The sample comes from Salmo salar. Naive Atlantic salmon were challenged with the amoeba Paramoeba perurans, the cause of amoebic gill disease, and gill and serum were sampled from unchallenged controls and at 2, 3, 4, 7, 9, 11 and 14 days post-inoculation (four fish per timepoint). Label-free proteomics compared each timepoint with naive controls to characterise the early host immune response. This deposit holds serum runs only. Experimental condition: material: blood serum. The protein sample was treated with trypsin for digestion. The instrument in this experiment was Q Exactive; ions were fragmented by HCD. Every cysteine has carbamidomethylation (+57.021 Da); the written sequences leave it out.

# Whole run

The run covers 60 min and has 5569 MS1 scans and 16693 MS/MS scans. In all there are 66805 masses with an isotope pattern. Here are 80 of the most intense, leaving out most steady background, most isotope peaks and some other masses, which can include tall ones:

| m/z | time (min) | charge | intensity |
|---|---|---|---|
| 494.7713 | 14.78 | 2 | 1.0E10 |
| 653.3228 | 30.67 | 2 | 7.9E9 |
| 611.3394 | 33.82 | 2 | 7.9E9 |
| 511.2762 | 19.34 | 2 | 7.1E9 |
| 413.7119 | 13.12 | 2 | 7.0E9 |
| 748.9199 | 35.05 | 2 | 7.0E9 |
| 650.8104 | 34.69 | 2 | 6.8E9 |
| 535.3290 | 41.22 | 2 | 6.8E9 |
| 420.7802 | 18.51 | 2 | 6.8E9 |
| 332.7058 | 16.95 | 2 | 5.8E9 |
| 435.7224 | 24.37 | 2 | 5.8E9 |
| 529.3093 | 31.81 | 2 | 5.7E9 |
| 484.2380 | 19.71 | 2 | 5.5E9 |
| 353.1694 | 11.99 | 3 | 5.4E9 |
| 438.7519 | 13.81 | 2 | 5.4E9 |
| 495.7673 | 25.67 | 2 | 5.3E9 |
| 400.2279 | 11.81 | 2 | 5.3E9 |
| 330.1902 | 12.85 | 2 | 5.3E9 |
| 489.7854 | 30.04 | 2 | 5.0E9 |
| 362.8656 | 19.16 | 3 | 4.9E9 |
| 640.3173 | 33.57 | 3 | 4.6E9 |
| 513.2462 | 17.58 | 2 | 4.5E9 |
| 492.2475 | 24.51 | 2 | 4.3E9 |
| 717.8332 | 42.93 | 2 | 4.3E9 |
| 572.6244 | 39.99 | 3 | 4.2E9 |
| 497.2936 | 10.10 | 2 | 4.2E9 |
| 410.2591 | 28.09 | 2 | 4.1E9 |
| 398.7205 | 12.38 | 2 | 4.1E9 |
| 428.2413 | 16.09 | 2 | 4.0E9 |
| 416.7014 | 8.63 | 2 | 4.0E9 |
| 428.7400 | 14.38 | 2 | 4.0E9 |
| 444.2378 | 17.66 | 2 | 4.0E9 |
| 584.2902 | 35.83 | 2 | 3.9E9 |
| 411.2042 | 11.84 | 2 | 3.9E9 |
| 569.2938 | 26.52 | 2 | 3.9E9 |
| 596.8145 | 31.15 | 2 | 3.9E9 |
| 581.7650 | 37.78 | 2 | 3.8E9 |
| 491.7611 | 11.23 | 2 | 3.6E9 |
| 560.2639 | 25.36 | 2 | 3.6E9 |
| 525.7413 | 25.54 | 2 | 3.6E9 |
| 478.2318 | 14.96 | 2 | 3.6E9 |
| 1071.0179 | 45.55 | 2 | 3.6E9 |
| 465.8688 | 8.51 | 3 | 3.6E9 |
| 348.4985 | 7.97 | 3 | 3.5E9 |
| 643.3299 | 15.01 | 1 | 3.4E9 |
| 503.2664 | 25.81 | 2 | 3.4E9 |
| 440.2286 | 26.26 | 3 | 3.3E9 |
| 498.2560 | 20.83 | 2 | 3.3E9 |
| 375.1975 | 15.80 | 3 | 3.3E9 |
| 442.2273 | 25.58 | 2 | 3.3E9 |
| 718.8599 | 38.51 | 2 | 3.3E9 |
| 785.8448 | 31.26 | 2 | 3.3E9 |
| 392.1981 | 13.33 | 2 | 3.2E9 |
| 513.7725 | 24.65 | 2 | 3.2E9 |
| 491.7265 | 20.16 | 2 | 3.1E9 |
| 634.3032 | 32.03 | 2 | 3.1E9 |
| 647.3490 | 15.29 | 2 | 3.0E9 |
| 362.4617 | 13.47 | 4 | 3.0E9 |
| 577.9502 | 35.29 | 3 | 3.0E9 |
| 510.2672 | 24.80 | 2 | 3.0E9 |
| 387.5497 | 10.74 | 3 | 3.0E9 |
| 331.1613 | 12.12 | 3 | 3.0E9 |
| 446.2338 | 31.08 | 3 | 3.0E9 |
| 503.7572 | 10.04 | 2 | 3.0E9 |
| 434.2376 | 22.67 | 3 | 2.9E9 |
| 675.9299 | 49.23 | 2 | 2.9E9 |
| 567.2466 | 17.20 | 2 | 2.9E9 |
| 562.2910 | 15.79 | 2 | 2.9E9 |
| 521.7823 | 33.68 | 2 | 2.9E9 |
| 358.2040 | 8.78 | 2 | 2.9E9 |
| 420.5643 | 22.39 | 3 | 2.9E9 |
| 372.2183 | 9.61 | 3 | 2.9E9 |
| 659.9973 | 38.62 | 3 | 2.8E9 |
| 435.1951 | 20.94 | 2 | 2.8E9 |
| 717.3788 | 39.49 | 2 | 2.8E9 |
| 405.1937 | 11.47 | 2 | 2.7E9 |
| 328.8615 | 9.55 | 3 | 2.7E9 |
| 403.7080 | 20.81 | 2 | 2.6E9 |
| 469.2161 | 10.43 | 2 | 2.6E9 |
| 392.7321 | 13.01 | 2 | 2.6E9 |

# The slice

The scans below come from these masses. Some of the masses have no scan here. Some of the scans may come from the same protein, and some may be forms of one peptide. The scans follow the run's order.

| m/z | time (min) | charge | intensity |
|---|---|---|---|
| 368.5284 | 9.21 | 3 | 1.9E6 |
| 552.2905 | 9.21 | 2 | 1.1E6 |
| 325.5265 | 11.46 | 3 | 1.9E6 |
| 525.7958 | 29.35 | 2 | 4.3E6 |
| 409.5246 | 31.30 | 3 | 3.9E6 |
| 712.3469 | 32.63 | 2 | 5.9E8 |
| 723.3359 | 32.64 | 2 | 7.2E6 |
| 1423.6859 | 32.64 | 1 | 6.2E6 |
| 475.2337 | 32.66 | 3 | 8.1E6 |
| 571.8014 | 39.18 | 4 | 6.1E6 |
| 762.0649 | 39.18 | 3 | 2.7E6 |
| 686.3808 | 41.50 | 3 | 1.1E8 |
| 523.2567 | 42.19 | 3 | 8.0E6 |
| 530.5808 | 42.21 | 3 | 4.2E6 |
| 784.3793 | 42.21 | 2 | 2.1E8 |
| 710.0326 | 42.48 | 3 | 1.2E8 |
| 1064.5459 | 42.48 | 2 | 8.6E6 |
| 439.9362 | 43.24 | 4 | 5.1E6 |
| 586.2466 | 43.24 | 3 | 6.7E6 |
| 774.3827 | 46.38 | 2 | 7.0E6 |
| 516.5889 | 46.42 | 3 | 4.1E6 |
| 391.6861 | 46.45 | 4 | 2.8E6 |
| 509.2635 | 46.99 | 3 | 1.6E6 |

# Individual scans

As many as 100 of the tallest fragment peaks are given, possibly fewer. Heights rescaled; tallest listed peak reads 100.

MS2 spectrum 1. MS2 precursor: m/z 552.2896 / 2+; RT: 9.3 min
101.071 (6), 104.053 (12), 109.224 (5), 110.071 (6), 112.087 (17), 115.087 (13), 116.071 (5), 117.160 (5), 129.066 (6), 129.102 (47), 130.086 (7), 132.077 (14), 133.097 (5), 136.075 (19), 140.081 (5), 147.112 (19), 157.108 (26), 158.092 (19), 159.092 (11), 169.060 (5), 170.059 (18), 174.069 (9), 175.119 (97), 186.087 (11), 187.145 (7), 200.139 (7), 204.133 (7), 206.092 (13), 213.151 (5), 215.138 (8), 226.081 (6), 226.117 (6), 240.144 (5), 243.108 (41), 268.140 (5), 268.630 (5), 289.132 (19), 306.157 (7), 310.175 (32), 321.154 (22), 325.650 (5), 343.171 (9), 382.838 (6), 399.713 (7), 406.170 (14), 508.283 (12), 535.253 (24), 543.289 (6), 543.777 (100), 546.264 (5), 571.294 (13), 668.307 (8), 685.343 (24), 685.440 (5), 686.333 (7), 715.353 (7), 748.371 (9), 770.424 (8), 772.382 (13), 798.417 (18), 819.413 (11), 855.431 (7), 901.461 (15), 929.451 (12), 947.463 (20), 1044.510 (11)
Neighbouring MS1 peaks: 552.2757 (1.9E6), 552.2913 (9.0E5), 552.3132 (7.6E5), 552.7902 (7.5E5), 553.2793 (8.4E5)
Fragment annotation: p-NH3 2+ = 543.777, y1 = 175.119, int. QN = 243.108, y1-H2O = 157.108, b6 = 685.343, y8 = 947.463, y2-NH3 = 289.132, y1-NH3 = 158.092, b7 = 798.417, R-NH3 immonium = 112.087, a8 = 901.461, b5 = 571.294, M immonium = 104.053, b8 = 929.451, y7 = 819.413, y6 = 748.371, b6 2+ = 343.171, a7 = 770.424, b6-NH3 = 668.307, y2 = 306.157, b7 2+ = 399.713, Q immonium = 101.071, p-H2O 2+ = 543.289, b2-NH3 = 268.140
Top candidate: RQASQNIMR 0.99

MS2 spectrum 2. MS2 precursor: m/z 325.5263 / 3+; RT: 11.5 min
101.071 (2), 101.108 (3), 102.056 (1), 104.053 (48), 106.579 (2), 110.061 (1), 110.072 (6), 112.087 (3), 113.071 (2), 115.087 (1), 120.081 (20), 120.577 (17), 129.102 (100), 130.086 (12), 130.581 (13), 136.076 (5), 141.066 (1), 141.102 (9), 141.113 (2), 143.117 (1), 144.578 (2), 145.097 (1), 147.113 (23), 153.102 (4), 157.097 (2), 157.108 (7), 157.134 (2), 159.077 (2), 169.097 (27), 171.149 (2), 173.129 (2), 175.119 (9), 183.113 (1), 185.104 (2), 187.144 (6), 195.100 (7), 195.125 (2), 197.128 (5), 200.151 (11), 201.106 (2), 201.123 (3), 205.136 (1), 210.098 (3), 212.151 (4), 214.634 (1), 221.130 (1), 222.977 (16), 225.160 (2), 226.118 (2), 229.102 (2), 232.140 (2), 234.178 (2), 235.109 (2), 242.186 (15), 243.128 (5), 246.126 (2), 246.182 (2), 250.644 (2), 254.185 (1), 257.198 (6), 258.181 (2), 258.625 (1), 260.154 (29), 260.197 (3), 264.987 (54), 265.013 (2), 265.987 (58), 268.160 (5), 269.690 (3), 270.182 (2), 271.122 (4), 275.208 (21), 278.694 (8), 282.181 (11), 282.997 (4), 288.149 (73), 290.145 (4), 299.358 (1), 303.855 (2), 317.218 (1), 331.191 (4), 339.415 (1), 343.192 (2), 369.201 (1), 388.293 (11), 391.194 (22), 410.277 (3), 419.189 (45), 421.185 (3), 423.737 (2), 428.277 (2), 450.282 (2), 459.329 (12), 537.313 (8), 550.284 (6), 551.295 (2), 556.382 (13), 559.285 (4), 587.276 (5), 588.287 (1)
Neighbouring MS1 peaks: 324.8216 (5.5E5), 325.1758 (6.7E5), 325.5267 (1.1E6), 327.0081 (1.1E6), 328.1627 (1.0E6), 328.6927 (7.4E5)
Fragment annotation: y1-H2O = 129.102, b2 = 288.149, M immonium = 104.053, b3 = 419.189, a2 = 260.154, y1 = 147.113, a3 = 391.194, y2 = 275.208, y5 = 556.382, y4 = 459.329, y1-NH3 = 130.086, y3 = 388.293, int. PAL = 282.181, y5 2+ = 278.694, y2-H2O = 257.198, b5 = 587.276, b2-NH3 = 271.122, a5 = 559.285, R-NH3 immonium = 112.087, b3 2+ = 210.098, int. PALK = 410.277, K immonium = 101.108, y2-NH3 = 258.181, y5-NH3 2+ = 270.182, b2 2+ = 144.578, b4 2+ = 258.625
Top candidate: RMMPALKK 0.99

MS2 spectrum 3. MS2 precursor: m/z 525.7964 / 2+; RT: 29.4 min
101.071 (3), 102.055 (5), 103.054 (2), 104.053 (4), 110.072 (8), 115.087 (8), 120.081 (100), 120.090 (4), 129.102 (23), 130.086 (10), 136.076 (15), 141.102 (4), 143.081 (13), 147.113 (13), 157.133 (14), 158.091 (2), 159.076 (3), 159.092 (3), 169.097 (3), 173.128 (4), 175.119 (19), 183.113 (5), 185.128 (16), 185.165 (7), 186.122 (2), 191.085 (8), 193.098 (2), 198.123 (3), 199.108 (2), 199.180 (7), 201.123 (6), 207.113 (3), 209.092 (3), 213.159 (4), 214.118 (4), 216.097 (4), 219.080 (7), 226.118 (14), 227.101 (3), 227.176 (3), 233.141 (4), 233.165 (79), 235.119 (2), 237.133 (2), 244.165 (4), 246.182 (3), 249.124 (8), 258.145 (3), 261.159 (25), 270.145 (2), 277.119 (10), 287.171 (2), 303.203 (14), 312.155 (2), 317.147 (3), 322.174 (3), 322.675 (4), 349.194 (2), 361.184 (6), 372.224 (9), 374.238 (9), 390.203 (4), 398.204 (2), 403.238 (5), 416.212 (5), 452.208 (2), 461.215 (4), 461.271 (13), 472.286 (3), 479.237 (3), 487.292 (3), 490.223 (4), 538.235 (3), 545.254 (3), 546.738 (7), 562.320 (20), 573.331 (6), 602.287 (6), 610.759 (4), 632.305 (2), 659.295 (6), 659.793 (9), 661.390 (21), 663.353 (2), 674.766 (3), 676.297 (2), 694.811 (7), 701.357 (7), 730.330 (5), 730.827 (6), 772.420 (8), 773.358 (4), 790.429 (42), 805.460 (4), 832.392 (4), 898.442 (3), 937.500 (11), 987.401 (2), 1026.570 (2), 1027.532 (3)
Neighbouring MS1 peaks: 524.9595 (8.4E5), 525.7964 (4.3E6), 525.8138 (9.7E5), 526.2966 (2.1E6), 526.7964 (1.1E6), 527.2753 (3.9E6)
Fragment annotation: F immonium = 120.081, a2 = 233.165, y8 = 790.429, b2 = 261.159, y1-H2O = 129.102, y7 = 661.390, y6 = 562.320, y3 = 303.203, y5 = 461.271, y1 = 147.113, y9 = 937.500, int. FE = 277.119, y1-NH3 = 130.086, y4 = 374.238, y8-H2O = 772.420, int. FE-CO = 249.124, int. VT = 201.123, int. VT-H2O = 183.113, E immonium = 102.055, int. SAG = 216.097, b3 = 390.203, int. VT-CO = 173.128, int. SA = 159.076, y2 = 246.182, int. TSAG = 317.147
Top candidate: LFEVTSAGVK 0.99

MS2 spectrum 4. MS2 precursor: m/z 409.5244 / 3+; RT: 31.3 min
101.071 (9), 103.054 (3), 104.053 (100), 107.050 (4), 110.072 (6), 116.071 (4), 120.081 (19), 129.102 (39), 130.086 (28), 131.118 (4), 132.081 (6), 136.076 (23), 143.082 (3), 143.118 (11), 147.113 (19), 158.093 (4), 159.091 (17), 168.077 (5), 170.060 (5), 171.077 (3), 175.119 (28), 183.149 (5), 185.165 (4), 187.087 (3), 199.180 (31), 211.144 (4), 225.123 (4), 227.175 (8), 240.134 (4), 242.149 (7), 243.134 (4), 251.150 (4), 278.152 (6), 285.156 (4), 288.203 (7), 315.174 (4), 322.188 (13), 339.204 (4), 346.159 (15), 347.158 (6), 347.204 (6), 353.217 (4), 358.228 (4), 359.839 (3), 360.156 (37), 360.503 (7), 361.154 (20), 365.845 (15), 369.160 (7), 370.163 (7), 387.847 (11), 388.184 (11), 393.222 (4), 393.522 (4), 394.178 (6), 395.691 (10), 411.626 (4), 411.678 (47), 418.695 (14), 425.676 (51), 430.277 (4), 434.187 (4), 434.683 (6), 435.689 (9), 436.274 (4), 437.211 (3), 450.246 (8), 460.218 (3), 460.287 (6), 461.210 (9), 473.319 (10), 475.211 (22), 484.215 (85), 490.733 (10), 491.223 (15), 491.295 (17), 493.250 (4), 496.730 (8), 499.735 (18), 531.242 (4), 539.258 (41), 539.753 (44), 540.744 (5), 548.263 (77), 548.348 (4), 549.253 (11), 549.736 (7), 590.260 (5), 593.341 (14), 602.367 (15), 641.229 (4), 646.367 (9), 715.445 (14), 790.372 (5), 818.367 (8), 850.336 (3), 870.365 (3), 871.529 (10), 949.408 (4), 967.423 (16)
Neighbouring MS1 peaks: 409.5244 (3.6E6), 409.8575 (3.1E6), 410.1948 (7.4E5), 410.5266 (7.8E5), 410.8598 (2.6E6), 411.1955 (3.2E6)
Fragment annotation: M immonium = 104.053, y9 2+ = 548.263, y9-NH3 2+ = 539.753, y9-H2O 2+ = 539.258, y1-H2O = 129.102, y1-NH3 = 130.086, y1 = 147.113, y8 2+ = 499.735, y8-NH3 2+ = 491.223, y9 3+ = 365.845, y8-H2O 2+ = 490.733, Q immonium = 101.071, y6-H2O 2+ = 370.163, y2 = 278.152, y7-NH3 2+ = 434.683, int. PLQ = 339.204, b8 = 949.408, y5-NH3 = 641.229, y7-H2O 2+ = 434.187, b7 = 850.336
Top candidate: MPLQVNEVMK with a calcium ion in place of two protons (+37.947 Da); the site is not settled 0.90

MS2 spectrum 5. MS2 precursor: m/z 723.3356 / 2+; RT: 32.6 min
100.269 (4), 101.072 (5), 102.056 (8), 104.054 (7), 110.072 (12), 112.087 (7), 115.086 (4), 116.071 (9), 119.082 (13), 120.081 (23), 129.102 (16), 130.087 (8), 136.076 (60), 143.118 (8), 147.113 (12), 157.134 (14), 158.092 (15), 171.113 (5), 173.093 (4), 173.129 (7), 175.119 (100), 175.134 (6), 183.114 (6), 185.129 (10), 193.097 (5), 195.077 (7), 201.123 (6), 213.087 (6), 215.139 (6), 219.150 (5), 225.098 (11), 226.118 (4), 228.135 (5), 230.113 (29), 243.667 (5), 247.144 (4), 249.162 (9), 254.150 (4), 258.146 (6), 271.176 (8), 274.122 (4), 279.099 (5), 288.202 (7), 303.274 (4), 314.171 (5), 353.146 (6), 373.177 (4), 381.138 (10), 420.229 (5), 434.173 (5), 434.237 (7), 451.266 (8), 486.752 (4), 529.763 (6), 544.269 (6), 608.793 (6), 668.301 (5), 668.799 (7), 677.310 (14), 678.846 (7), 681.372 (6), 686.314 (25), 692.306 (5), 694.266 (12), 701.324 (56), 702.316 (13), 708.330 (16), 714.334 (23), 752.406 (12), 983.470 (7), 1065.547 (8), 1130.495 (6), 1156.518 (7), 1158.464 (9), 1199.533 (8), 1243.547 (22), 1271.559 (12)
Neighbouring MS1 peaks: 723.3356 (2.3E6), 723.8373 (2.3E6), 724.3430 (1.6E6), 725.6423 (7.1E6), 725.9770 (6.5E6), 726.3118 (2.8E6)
Fragment annotation: y1 = 175.119, Y immonium = 136.076, b2 = 230.113, p-H2O 2+ = 714.334, y1-NH3 = 158.092, b11 = 1271.559, b6 = 694.266, y6 = 752.406, b3 = 381.138, b10 = 1158.464, y2-NH3 = 271.176, E immonium = 102.056, y3 = 451.266, y10-NH3 = 1199.533, y9 = 1065.547, y3-NH3 = 434.237, M immonium = 104.054, y2 = 288.202, R-NH3 immonium = 112.087, b2-NH3 = 213.087, y5 = 681.372, a3 = 353.146, y10 2+ = 608.793, Q immonium = 101.072
Top candidate: TQESPEAMVYLR + a sodium ion in place of a proton (+21.982 Da) (site open) 0.90

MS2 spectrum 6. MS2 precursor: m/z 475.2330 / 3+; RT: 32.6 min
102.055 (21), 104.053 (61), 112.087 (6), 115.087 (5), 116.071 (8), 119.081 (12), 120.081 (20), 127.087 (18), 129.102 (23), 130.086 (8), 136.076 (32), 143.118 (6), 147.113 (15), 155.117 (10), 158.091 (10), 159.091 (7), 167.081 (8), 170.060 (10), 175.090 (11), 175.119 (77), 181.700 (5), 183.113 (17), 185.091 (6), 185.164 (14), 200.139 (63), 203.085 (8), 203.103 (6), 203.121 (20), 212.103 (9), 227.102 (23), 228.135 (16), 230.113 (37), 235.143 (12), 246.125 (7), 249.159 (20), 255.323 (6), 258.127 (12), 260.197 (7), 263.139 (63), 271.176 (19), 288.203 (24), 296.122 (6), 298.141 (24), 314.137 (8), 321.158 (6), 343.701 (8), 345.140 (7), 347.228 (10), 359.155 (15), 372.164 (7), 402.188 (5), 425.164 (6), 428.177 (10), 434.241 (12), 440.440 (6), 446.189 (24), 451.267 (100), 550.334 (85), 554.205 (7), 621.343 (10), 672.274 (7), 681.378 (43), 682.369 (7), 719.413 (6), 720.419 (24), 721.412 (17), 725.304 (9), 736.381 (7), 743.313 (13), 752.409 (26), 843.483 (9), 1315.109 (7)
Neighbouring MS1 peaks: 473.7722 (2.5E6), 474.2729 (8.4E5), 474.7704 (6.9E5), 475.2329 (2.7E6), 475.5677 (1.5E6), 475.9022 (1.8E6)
Against scan 5, this peptide measures about 21.98 Da lighter. Shared peaks include scan 5's b2, y1, y2, y3, y5 and y6. Shifted by that mass: that scan's b3 to 359.155, b6 to 672.274.
Fragment annotation: y3 = 451.267, y4 = 550.334, y1 = 175.119, int. VY = 263.139, M immonium = 104.053, y5 = 681.378, b2 = 230.113, Y immonium = 136.076, y6 = 752.409, b4 = 446.189, int. PEA = 298.141, y2 = 288.203, int. PE = 227.102, E immonium = 102.055, y2-NH3 = 271.176, b3 = 359.155, b7 = 743.313, y3-NH3 = 434.241, int. VY-CO = 235.143, int. AM-CO = 175.090, y1-NH3 = 158.091, b4-H2O = 428.177, b7-H2O = 725.304, b2-H2O = 212.103, int. SP-H2O = 167.081, int. ESP = 314.137, int. AM = 203.085, b6 = 672.274, int. QES = 345.140, int. SP = 185.091, int. ESP-H2O = 296.122, R-NH3 immonium = 112.087
Top candidate: TQESPEAMVYLR 0.99

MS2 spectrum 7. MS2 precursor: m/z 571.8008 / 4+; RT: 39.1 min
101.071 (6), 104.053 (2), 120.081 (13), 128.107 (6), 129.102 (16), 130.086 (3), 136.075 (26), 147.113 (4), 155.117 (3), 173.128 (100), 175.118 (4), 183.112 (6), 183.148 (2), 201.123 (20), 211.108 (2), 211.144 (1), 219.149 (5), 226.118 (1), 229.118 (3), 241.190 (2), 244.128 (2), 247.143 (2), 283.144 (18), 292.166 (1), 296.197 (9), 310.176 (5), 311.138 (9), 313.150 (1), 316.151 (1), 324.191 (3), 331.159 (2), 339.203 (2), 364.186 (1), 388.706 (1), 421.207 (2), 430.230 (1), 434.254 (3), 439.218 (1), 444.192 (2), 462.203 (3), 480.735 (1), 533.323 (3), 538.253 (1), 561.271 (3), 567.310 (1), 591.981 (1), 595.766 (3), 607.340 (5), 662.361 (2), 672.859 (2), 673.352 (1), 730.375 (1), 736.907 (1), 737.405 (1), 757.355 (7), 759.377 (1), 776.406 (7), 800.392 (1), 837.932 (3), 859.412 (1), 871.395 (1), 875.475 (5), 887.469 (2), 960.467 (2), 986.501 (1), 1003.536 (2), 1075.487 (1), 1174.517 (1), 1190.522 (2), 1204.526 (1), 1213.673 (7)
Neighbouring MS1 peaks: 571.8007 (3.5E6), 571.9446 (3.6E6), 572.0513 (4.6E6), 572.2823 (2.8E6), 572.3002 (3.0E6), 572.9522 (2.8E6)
Fragment annotation: a2 = 173.128, Y immonium = 136.075, b2 = 201.123, int. YF-CO = 283.144, F immonium = 120.081, int. YF = 311.138, y10 = 1213.673, y6 = 776.406, b2-H2O = 183.112, Q immonium = 101.071, int. FV-CO = 219.149, y7 = 875.475, y10 2+ = 607.340, y1 = 175.118, y4 = 533.323, int. SDKM = 462.203, int. EV = 229.118, y14 2+ = 837.932, y3 = 434.254, int. EV-H2O = 211.108, y15 2+ = 887.469, int. PL-CO = 183.148, M immonium = 104.053, int. SDK = 331.159, y8 = 1003.536, int. DK = 244.128, int. FV = 247.143, y5 = 662.361, int. PLQ = 339.203, y11 2+ = 672.859, int. VSDK = 430.230, int. SDK-H2O = 313.150, b3 = 364.186, y6 2+ = 388.706, y6-NH3 = 759.377, y12 2+ isotope = 737.405, y12 2+ = 736.907, int. PL = 211.144, y15 3+ = 591.981, y8-NH3 = 986.501
Top candidate: TVYFVSDKMPLQVNEVMKR 0.99
Another precursor seems to contribute: SIDLLDDTEFKEYK, charge 3, m/z 572.62; its peaks: y1 = 147.113, y2 = 310.176, b3 = 316.151, y3 = 439.218, y4 = 567.310, y9 = 1174.517

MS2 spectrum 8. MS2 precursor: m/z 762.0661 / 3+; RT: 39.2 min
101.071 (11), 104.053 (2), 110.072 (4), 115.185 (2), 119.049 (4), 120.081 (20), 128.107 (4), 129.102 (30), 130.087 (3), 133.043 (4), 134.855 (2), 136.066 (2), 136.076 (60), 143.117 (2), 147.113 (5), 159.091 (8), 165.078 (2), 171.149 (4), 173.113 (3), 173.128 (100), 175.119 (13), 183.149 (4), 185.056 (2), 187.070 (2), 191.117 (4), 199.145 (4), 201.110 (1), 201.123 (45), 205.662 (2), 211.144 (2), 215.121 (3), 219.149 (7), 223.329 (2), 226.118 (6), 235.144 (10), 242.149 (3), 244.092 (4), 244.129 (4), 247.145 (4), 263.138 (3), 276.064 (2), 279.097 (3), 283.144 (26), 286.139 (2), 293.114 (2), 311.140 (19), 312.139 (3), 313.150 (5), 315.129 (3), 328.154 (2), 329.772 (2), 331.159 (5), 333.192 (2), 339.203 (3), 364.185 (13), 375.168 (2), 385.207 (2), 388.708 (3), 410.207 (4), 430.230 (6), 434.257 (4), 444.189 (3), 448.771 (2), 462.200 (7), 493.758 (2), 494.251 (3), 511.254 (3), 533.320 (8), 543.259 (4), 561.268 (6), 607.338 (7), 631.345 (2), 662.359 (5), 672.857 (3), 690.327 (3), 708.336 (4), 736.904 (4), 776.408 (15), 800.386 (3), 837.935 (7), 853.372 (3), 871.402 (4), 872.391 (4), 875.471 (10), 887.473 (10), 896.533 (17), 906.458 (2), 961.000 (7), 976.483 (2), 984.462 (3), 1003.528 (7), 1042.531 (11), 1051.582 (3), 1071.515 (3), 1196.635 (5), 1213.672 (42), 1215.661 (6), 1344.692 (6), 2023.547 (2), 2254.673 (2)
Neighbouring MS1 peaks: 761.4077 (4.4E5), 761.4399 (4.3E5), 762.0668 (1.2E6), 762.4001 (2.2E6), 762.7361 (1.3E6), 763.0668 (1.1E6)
Same neutral mass as scan 7, in a different charge state and at about the same time. The peaks in common include that scan's y7, y8, y10, y10 2+, y11 2+, y12 2+, y14 2+ and y15 2+.
Fragment annotation: a2 = 173.128, Y immonium = 136.076, b2 = 201.123, y10 = 1213.672, int. YF-CO = 283.144, F immonium = 120.081, int. YF = 311.140, y6 = 776.408, y1 = 175.119, b3 = 364.185, Q immonium = 101.071, y17 2+ = 1042.531, y7 = 875.471, y15 2+ = 887.473, int. VY-CO = 235.144, y4 = 533.320, y14 2+ = 837.935, y16 2+ = 961.000, y10 2+ = 607.338, int. SDKM = 462.200, int. FV-CO = 219.149, y8 = 1003.528, int. VSDK = 430.230, y11 = 1344.692, y10-NH3 = 1196.635, int. SDK-H2O = 313.150, y5 = 662.359, int. SDK = 331.159, int. NE = 244.092, int. FV = 247.145, int. PL-CO = 183.149, int. VYF = 410.207, y3 = 434.257, y12 2+ = 736.904, int. DK = 244.129, int. PLQ = 339.203, b4 = 511.254, y6 2+ = 388.708, int. LQ = 242.149, y11 2+ = 672.857, int. VY = 263.138, b9 = 1071.515, y8-NH3 2+ = 493.758, M immonium = 104.053, int. DKM = 375.168, int. PL = 211.144
Top candidate: TVYFVSDKMPLQVNEVMKR 0.99

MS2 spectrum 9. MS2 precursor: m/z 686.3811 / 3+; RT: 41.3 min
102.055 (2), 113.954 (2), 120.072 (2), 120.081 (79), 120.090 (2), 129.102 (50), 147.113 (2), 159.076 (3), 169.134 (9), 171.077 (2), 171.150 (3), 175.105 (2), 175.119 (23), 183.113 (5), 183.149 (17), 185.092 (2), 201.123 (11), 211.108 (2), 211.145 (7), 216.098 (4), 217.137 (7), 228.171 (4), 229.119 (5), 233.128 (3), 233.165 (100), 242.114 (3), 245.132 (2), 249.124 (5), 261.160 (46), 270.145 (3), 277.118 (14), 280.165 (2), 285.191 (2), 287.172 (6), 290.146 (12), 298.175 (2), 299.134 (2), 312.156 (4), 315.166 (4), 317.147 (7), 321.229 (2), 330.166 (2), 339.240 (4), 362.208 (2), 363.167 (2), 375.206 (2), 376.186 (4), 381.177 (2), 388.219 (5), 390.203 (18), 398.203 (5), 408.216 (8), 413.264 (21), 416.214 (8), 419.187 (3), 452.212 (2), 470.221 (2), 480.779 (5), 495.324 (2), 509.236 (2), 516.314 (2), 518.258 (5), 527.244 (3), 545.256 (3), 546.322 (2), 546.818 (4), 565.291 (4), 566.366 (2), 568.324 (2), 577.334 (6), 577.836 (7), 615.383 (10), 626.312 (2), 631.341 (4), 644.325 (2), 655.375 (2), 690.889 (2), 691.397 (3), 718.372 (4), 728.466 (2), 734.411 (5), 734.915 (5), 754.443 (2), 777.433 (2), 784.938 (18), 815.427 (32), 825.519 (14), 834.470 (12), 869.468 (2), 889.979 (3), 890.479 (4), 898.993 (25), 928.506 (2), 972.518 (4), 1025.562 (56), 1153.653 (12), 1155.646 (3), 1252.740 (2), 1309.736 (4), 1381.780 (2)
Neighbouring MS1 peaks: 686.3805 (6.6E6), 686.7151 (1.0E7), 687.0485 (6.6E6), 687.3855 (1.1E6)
Against scan 3, this peptide measures about 1006.54 Da heavier. Recurring here: that scan's b2 and b3. Moved by the same mass: scan 3's y1 to 1153.653 (y10 here), y2 to 1252.740 (y11 here), y3 to 1309.736 (y12 here).
Fragment annotation: a2 = 233.165, F immonium = 120.081, y9 = 1025.562, b2 = 261.160, y7 = 815.427, y17 2+ = 898.993, y1 = 175.119, y15 2+ = 784.938, b3 = 390.203, int. PI-CO = 183.149, int. FE = 277.118, y2 = 290.146, y10 = 1153.653, y16 2+ = 834.470, int. VT = 201.123, y7 2+ = 408.216, y10 2+ isotope = 577.836, int. PI = 211.145, int. TSAG = 317.147, y10 2+ = 577.334, int. EV = 229.119, y14 2+ isotope = 734.915, int. FE-CO = 249.124, y14 2+ = 734.411, int. VT-H2O = 183.113, y4 = 518.258, int. SAGV = 315.166, int. FEV = 376.186, y17-NH3 2+ = 890.479, int. VK = 228.171, y18 2+ = 972.518, y12 = 1309.736, y5 = 631.341, int. SAG = 216.098, y6 = 718.372, int. EVT-H2O = 312.156, int. KPI = 339.240, y17-H2O 2+ = 889.979, int. SA = 159.076, y13 2+ isotope = 691.397, y3 = 419.187, int. EV-H2O = 211.108, int. IPS-H2O = 280.165, y12 2+ = 655.375, int. PS = 185.092, y13 2+ = 690.889, y8 = 928.506, int. EVT = 330.166, a3 = 362.208, y10-H2O 2+ = 568.324, int. GVK = 285.191, y11 = 1252.740, E immonium = 102.055, int. IPS = 298.175
Top candidate: LFEVTSAGVKPIPSLVEDR 0.99

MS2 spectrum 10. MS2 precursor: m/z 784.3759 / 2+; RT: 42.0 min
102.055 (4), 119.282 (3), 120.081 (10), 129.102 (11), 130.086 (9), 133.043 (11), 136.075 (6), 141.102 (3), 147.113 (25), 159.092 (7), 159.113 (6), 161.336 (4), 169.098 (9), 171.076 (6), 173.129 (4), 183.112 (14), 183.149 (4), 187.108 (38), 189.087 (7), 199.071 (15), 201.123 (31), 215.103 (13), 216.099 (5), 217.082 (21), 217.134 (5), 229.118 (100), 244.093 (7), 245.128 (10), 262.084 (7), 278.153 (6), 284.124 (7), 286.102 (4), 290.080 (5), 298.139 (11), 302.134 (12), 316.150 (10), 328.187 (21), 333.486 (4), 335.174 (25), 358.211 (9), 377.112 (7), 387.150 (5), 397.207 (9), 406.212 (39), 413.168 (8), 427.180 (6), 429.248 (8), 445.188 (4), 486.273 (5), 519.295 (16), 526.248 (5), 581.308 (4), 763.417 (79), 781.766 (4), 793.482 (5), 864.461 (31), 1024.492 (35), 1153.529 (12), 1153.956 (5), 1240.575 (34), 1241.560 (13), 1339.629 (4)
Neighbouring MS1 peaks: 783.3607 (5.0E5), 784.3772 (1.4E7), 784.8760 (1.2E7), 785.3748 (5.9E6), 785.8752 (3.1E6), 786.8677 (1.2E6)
Fragment annotation: b2 = 229.118, y7 = 763.417, y4 = 406.212, int. VS = 187.108, y9 = 1024.492, y11 = 1240.575, y8 = 864.461, a2 = 201.123, y3 = 335.174, y1 = 147.113, int. SE = 217.082, b3 = 328.187, y5 = 519.295, int. SE-H2O = 199.071, int. DV = 215.103, y10 = 1153.529, int. DVS = 302.134, int. VSE-H2O = 298.139, C(cam) immonium = 133.043, y1-H2O = 129.102, int. PF = 245.128, int. VSE = 316.150, F immonium = 120.081, y1-NH3 = 130.086, b4-H2O = 397.207, int. VS-H2O = 169.098, int. PFL = 358.211, int. PFLA = 429.248, int. SEC = 377.112, int. CT = 262.084, int. DVS-H2O = 284.124, int. SE-CO = 189.087, int. VS-CO = 159.113, y2 = 278.153, int. EC = 290.080, b5-H2O = 526.248, int. PF-CO = 217.134, int. PFLAG = 486.273, y12 = 1339.629, E immonium = 102.055
Top candidate: IDVSECTPFLAGMK 0.99

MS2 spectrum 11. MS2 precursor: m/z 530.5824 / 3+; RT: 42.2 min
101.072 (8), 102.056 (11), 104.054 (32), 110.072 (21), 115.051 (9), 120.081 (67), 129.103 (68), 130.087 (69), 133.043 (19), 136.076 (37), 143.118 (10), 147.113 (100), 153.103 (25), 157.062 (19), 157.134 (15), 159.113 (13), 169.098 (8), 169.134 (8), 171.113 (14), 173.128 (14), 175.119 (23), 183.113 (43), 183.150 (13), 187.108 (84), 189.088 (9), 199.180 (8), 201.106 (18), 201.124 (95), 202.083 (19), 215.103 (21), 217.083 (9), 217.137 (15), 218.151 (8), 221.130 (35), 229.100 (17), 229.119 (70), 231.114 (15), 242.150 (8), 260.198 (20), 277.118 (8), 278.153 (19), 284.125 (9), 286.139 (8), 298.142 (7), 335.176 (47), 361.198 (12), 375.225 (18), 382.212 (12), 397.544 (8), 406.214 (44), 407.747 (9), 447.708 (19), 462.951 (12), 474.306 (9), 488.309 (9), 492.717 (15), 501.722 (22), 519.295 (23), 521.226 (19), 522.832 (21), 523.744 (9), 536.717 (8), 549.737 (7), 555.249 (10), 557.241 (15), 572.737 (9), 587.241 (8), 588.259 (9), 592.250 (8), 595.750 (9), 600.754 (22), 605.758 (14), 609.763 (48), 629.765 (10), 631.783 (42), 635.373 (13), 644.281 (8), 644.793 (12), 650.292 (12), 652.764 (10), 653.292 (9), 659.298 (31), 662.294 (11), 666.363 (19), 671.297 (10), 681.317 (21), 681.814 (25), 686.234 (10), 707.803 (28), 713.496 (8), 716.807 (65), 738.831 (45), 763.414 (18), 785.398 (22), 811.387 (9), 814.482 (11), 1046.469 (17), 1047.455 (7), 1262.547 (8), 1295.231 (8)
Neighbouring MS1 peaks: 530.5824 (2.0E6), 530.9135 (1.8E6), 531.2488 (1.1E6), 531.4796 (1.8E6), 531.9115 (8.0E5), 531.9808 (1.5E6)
Fragment annotation: nothing assigned
Top candidate: no reliable match

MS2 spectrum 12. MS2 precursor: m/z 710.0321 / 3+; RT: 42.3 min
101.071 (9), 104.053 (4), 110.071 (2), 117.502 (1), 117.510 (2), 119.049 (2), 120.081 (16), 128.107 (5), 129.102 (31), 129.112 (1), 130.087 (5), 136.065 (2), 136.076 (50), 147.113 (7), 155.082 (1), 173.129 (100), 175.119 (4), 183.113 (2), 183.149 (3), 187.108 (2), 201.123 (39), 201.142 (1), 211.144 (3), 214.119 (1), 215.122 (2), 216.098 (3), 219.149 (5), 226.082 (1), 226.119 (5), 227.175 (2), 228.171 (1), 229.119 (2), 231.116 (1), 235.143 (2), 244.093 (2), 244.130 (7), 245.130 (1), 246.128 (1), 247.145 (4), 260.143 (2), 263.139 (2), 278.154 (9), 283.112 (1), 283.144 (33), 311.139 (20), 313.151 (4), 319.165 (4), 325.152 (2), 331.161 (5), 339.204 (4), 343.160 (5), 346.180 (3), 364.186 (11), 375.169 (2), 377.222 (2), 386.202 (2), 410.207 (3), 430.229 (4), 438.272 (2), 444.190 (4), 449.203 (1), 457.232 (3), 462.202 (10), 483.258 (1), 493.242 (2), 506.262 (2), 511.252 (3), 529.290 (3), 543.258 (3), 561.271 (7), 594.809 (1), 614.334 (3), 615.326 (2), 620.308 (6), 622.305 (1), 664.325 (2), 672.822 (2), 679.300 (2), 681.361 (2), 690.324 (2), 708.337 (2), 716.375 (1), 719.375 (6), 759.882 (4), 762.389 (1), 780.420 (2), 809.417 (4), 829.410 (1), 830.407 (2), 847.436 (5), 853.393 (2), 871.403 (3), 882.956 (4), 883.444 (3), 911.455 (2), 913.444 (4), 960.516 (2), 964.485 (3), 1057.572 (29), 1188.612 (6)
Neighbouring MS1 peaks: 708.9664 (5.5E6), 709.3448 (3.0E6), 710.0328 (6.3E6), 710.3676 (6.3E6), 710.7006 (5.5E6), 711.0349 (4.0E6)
Relative to scan 7, this peptide measures about 156.10 Da lighter. Shared peaks include that scan's b2 and b3. Moved by the same mass: scan 7's y3 to 278.154 (y2 here), y4 to 377.222 (y3 here), y5 to 506.262 (y4 here), y6 to 620.308 (y5 here), y7 to 719.375 (y6 here).
Fragment annotation: a2 = 173.129, Y immonium = 136.076, b2 = 201.123, int. YF-CO = 283.144, y1-H2O = 129.102, y9 = 1057.572, int. YF = 311.139, F immonium = 120.081, b3 = 364.186, int. SDKM = 462.202, y2 = 278.154, Q immonium = 101.071, y1 = 147.113, int. DK = 244.130, y10 = 1188.612, y5 = 620.308, y6 = 719.375, int. SDK = 331.161, y7 = 847.436, int. FV-CO = 219.149, int. VNE = 343.160, y1-NH3 = 130.087, int. SDK-H2O = 313.151, int. PLQ = 339.204, int. VSDK = 430.229, y14 2+ = 809.417, M immonium = 104.053, y13 2+ = 759.882, y15 2+ = 882.956, int. FV = 247.145, b3-H2O = 346.180, y16 2+ = 964.485, y9 2+ = 529.290, int. PL-CO = 183.149, int. NE-CO = 216.098, int. VYF = 410.207, int. PL = 211.144, b4 = 511.252, y3 = 377.222, y7-NH3 = 830.407, y8 = 960.516, int. NE = 244.093, y2-H2O = 260.143, y4 = 506.262, int. VS = 187.108, int. DKM = 375.169, b4-H2O = 493.242, int. VNE-H2O = 325.152, int. VY-CO = 235.143, int. PLQVNE = 681.361, int. VY = 263.139, int. PLQV = 438.272, b2-H2O = 183.113, int. EV = 229.119, a4 = 483.258, y12 2+ = 716.375, int. FVSD = 449.203, y10 2+ = 594.809, int. VM = 231.116, int. NE-H2O = 226.082, int. VN = 214.119
Top candidate: TVYFVSDKMPLQVNEVMK 0.99

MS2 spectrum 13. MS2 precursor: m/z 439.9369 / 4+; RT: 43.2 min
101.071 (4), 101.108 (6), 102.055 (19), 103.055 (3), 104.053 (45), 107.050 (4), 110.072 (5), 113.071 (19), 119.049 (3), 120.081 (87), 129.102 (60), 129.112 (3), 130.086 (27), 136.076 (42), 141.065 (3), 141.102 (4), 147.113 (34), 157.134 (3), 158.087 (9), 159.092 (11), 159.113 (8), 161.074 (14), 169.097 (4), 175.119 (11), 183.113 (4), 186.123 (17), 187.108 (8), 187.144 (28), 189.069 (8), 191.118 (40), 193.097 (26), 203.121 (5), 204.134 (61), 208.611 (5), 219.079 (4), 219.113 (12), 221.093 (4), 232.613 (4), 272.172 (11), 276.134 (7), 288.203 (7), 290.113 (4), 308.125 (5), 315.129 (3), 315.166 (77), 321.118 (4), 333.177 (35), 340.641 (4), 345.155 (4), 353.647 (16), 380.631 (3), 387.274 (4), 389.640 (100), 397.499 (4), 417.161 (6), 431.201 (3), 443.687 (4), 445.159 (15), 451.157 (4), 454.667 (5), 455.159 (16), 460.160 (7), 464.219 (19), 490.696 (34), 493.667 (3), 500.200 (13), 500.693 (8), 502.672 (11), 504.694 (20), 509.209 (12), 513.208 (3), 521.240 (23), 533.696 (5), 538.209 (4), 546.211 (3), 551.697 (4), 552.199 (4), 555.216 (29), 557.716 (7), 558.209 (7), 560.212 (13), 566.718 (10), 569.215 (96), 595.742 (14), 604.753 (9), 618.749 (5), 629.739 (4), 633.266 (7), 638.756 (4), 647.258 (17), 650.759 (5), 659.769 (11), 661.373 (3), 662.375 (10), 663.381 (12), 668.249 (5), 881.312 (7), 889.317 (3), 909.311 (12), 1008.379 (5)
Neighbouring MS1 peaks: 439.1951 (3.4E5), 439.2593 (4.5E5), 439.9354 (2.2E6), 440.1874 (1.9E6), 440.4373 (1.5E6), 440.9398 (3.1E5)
Fragment annotation: F immonium = 120.081, y3-H2O = 315.166, y2 = 204.134, y1-H2O = 129.102, M immonium = 104.053, Y immonium = 136.076, a2 = 191.118, y3 = 333.177, y1 = 147.113, y1-NH3 = 130.086, int. GY-CO = 193.097, y5 = 521.240, y4 = 464.219, E immonium = 102.055, y2-H2O = 186.123, int. GM-CO = 161.074, b2 = 219.113, b8 = 909.311, y12 2+ = 659.769, y10 2+ = 566.718, y3-H2O 2+ = 158.087, int. GM = 189.069, y2-NH3 = 187.108, y10-H2O 2+ = 557.716, a8 = 881.312, y10-NH3 2+ = 558.209, b3 = 276.134, K immonium = 101.108, int. GYS = 308.125, y12-H2O 2+ = 650.759, b9 = 1008.379, y4 2+ = 232.613, int. GY = 221.093, int. GYS-H2O = 290.113
Top candidate: AFGYSVDMVEVGMEGK plus a calcium ion in place of two protons (+37.947 Da), site not determined 0.90

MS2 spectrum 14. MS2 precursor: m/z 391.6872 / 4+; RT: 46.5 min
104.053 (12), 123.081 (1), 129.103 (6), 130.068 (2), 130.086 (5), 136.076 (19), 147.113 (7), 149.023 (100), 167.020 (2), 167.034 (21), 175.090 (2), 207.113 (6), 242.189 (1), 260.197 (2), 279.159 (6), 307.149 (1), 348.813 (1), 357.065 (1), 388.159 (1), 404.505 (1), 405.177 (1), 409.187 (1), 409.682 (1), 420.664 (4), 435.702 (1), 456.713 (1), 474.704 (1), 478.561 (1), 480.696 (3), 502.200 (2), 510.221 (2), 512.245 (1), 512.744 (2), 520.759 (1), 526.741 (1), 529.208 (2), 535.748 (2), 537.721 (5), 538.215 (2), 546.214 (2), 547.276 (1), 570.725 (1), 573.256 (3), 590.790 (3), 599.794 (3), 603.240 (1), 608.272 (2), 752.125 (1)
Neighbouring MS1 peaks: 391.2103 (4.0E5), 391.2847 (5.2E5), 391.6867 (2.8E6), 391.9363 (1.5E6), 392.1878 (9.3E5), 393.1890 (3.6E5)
Fragment annotation: Y immonium = 136.076, M immonium = 104.053, y1 = 147.113, y1-H2O = 129.103, y1-NH3 = 130.086, y11 2+ = 599.794, y11-H2O 2+ = 590.790, y2 = 260.197, a2 = 175.090, y5-H2O = 608.272, y10-H2O 2+ = 547.276, y7 2+ = 435.702, y9 2+ = 520.759, y9-NH3 2+ = 512.245
Top candidate: MAYSAGLMIDNVLK and a calcium ion in place of two protons (+37.947 Da), position not fixed by the fragments 0.40

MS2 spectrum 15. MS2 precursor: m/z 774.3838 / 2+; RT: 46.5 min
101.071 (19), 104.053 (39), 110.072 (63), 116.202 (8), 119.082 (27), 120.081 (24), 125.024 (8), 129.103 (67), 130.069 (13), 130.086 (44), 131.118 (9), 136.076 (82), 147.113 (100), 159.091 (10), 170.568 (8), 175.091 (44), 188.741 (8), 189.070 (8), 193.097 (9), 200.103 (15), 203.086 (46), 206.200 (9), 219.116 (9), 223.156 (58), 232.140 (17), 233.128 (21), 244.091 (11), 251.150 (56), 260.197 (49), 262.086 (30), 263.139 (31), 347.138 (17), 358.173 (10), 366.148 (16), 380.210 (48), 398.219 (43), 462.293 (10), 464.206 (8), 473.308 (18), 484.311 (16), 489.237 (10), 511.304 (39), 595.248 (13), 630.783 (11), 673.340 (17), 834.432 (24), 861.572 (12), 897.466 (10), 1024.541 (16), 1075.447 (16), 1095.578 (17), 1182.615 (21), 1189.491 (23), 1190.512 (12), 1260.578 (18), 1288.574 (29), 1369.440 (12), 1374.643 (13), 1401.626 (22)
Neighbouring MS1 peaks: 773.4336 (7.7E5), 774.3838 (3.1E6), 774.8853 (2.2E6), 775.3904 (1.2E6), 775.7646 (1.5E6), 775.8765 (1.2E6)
Fragment annotation: y1 = 147.113, Y immonium = 136.076, y1-H2O = 129.103, y2 = 260.197, b2 = 203.086, y1-NH3 = 130.086, a2 = 175.091, M immonium = 104.053, b12 = 1288.574, b11 = 1189.491, b13 = 1401.626, y11 = 1182.615, a12 = 1260.578, y4 = 473.308, y10 = 1095.578, y12 2+ = 673.340, b3 = 366.148, y9 = 1024.541, b10 = 1075.447
Top candidate: MAYSAGLMIDNVLK plus a sodium ion in place of a proton (+21.982 Da), site not determined 0.90

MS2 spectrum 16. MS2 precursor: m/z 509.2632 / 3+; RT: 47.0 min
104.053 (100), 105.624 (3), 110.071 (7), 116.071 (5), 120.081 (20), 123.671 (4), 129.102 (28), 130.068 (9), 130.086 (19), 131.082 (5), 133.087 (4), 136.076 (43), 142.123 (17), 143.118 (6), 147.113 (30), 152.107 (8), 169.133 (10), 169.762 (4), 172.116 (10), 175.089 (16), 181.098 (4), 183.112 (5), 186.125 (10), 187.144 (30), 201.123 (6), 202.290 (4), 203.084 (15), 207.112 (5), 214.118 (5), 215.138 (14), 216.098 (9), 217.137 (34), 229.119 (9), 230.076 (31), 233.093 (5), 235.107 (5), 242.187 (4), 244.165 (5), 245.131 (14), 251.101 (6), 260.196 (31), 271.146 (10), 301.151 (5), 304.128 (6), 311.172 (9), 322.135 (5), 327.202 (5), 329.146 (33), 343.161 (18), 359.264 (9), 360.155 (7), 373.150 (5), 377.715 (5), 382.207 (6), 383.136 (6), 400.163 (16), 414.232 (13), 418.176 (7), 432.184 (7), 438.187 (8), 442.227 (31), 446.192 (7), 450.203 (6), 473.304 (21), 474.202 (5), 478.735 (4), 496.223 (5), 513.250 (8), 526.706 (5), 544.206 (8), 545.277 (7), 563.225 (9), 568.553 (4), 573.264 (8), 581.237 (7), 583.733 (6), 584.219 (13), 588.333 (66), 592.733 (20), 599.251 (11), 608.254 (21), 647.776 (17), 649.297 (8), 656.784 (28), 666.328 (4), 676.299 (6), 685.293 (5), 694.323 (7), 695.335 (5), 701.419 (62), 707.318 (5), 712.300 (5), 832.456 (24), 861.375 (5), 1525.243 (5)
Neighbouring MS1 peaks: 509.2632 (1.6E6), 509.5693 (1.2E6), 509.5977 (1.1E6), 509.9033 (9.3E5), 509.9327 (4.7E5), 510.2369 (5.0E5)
Relative to scan 15, this peptide measures about 21.99 Da lighter. Shared peaks include that scan's b2, y1, y2 and y4.
Fragment annotation: M immonium = 104.053, y5 = 588.333, y6 = 701.419, Y immonium = 136.076, int. DNV = 329.146, y2 = 260.196, int. IDNV = 442.227, y1 = 147.113, y1-H2O = 129.102, y7 = 832.456, y4 = 473.304, y1-NH3 = 130.086, int. IDN = 343.161, a2 = 175.089, b2 = 203.084, int. SAG = 216.098, b6-H2O = 563.225, y3 = 359.264, b6 = 581.237, int. MID = 360.155, b7 = 694.323, int. MIDN = 474.202, int. NVL = 327.202, a7 = 666.328, y2-H2O = 242.187
Top candidate: MAYSAGLMIDNVLK 0.99

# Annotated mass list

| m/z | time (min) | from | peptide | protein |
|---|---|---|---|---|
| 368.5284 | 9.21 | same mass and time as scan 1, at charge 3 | RQASQNIMR | apobb.1 |
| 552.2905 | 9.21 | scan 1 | RQASQNIMR | apobb.1 |
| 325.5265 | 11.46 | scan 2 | RMMPALKK | apobb.1 |
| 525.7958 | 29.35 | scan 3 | LFEVTSAGVK | apobb.1 |
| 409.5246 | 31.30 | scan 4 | MPLQVNEVMK with a calcium ion in place of two protons (+37.947 Da); the site is not settled | apobb.1 |
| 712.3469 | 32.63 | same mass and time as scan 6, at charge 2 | TQESPEAMVYLR | apobb.1 |
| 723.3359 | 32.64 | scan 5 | TQESPEAMVYLR with a sodium ion in place of a proton (+21.982 Da); the site is not settled | apobb.1 |
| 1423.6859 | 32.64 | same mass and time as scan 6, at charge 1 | TQESPEAMVYLR | apobb.1 |
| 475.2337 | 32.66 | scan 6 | TQESPEAMVYLR | apobb.1 |
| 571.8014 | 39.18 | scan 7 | TVYFVSDKMPLQVNEVMKR | apobb.1 |
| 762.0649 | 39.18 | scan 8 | TVYFVSDKMPLQVNEVMKR | apobb.1 |
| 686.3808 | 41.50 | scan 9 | LFEVTSAGVKPIPSLVEDR | apobb.1 |
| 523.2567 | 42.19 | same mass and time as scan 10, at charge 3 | IDVSECTPFLAGMK | apobb.1 |
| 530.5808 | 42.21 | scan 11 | unlabelled | - |
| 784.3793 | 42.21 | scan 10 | IDVSECTPFLAGMK | apobb.1 |
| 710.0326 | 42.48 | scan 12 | TVYFVSDKMPLQVNEVMK | apobb.1 |
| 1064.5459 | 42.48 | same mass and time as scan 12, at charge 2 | TVYFVSDKMPLQVNEVMK | apobb.1 |
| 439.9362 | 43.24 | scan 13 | AFGYSVDMVEVGMEGK with a calcium ion in place of two protons (+37.947 Da) (unlocalised) | apobb.1 |
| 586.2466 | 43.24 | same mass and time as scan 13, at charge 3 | AFGYSVDMVEVGMEGK + a calcium ion in place of two protons (+37.947 Da) (site open) | apobb.1 |
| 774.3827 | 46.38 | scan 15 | MAYSAGLMIDNVLK plus a sodium ion in place of a proton (+21.982 Da), site not determined | apobb.1 |
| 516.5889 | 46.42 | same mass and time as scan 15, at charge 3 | MAYSAGLMIDNVLK + a sodium ion in place of a proton (+21.982 Da) (site open) | apobb.1 |
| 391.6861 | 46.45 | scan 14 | MAYSAGLMIDNVLK and a calcium ion in place of two protons (+37.947 Da), position not fixed by the fragments (only a guess) | apobb.1, if the peptide is right |
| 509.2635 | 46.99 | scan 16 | MAYSAGLMIDNVLK | apobb.1 |

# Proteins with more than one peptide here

- Scans 1, 2, 3, 4, 5, 6, 7, 8, 9, 10, 12, 13, 15 and 16: 11 peptides of Apolipoprotein B-100 isoform X1 (apobb.1, A0A1S3M8X5). These scans cover residues 651-666, 689-714, 719-727, 742-753, 770-783 and 916-948 of its 3630 residues. Scan 14 may belong here too.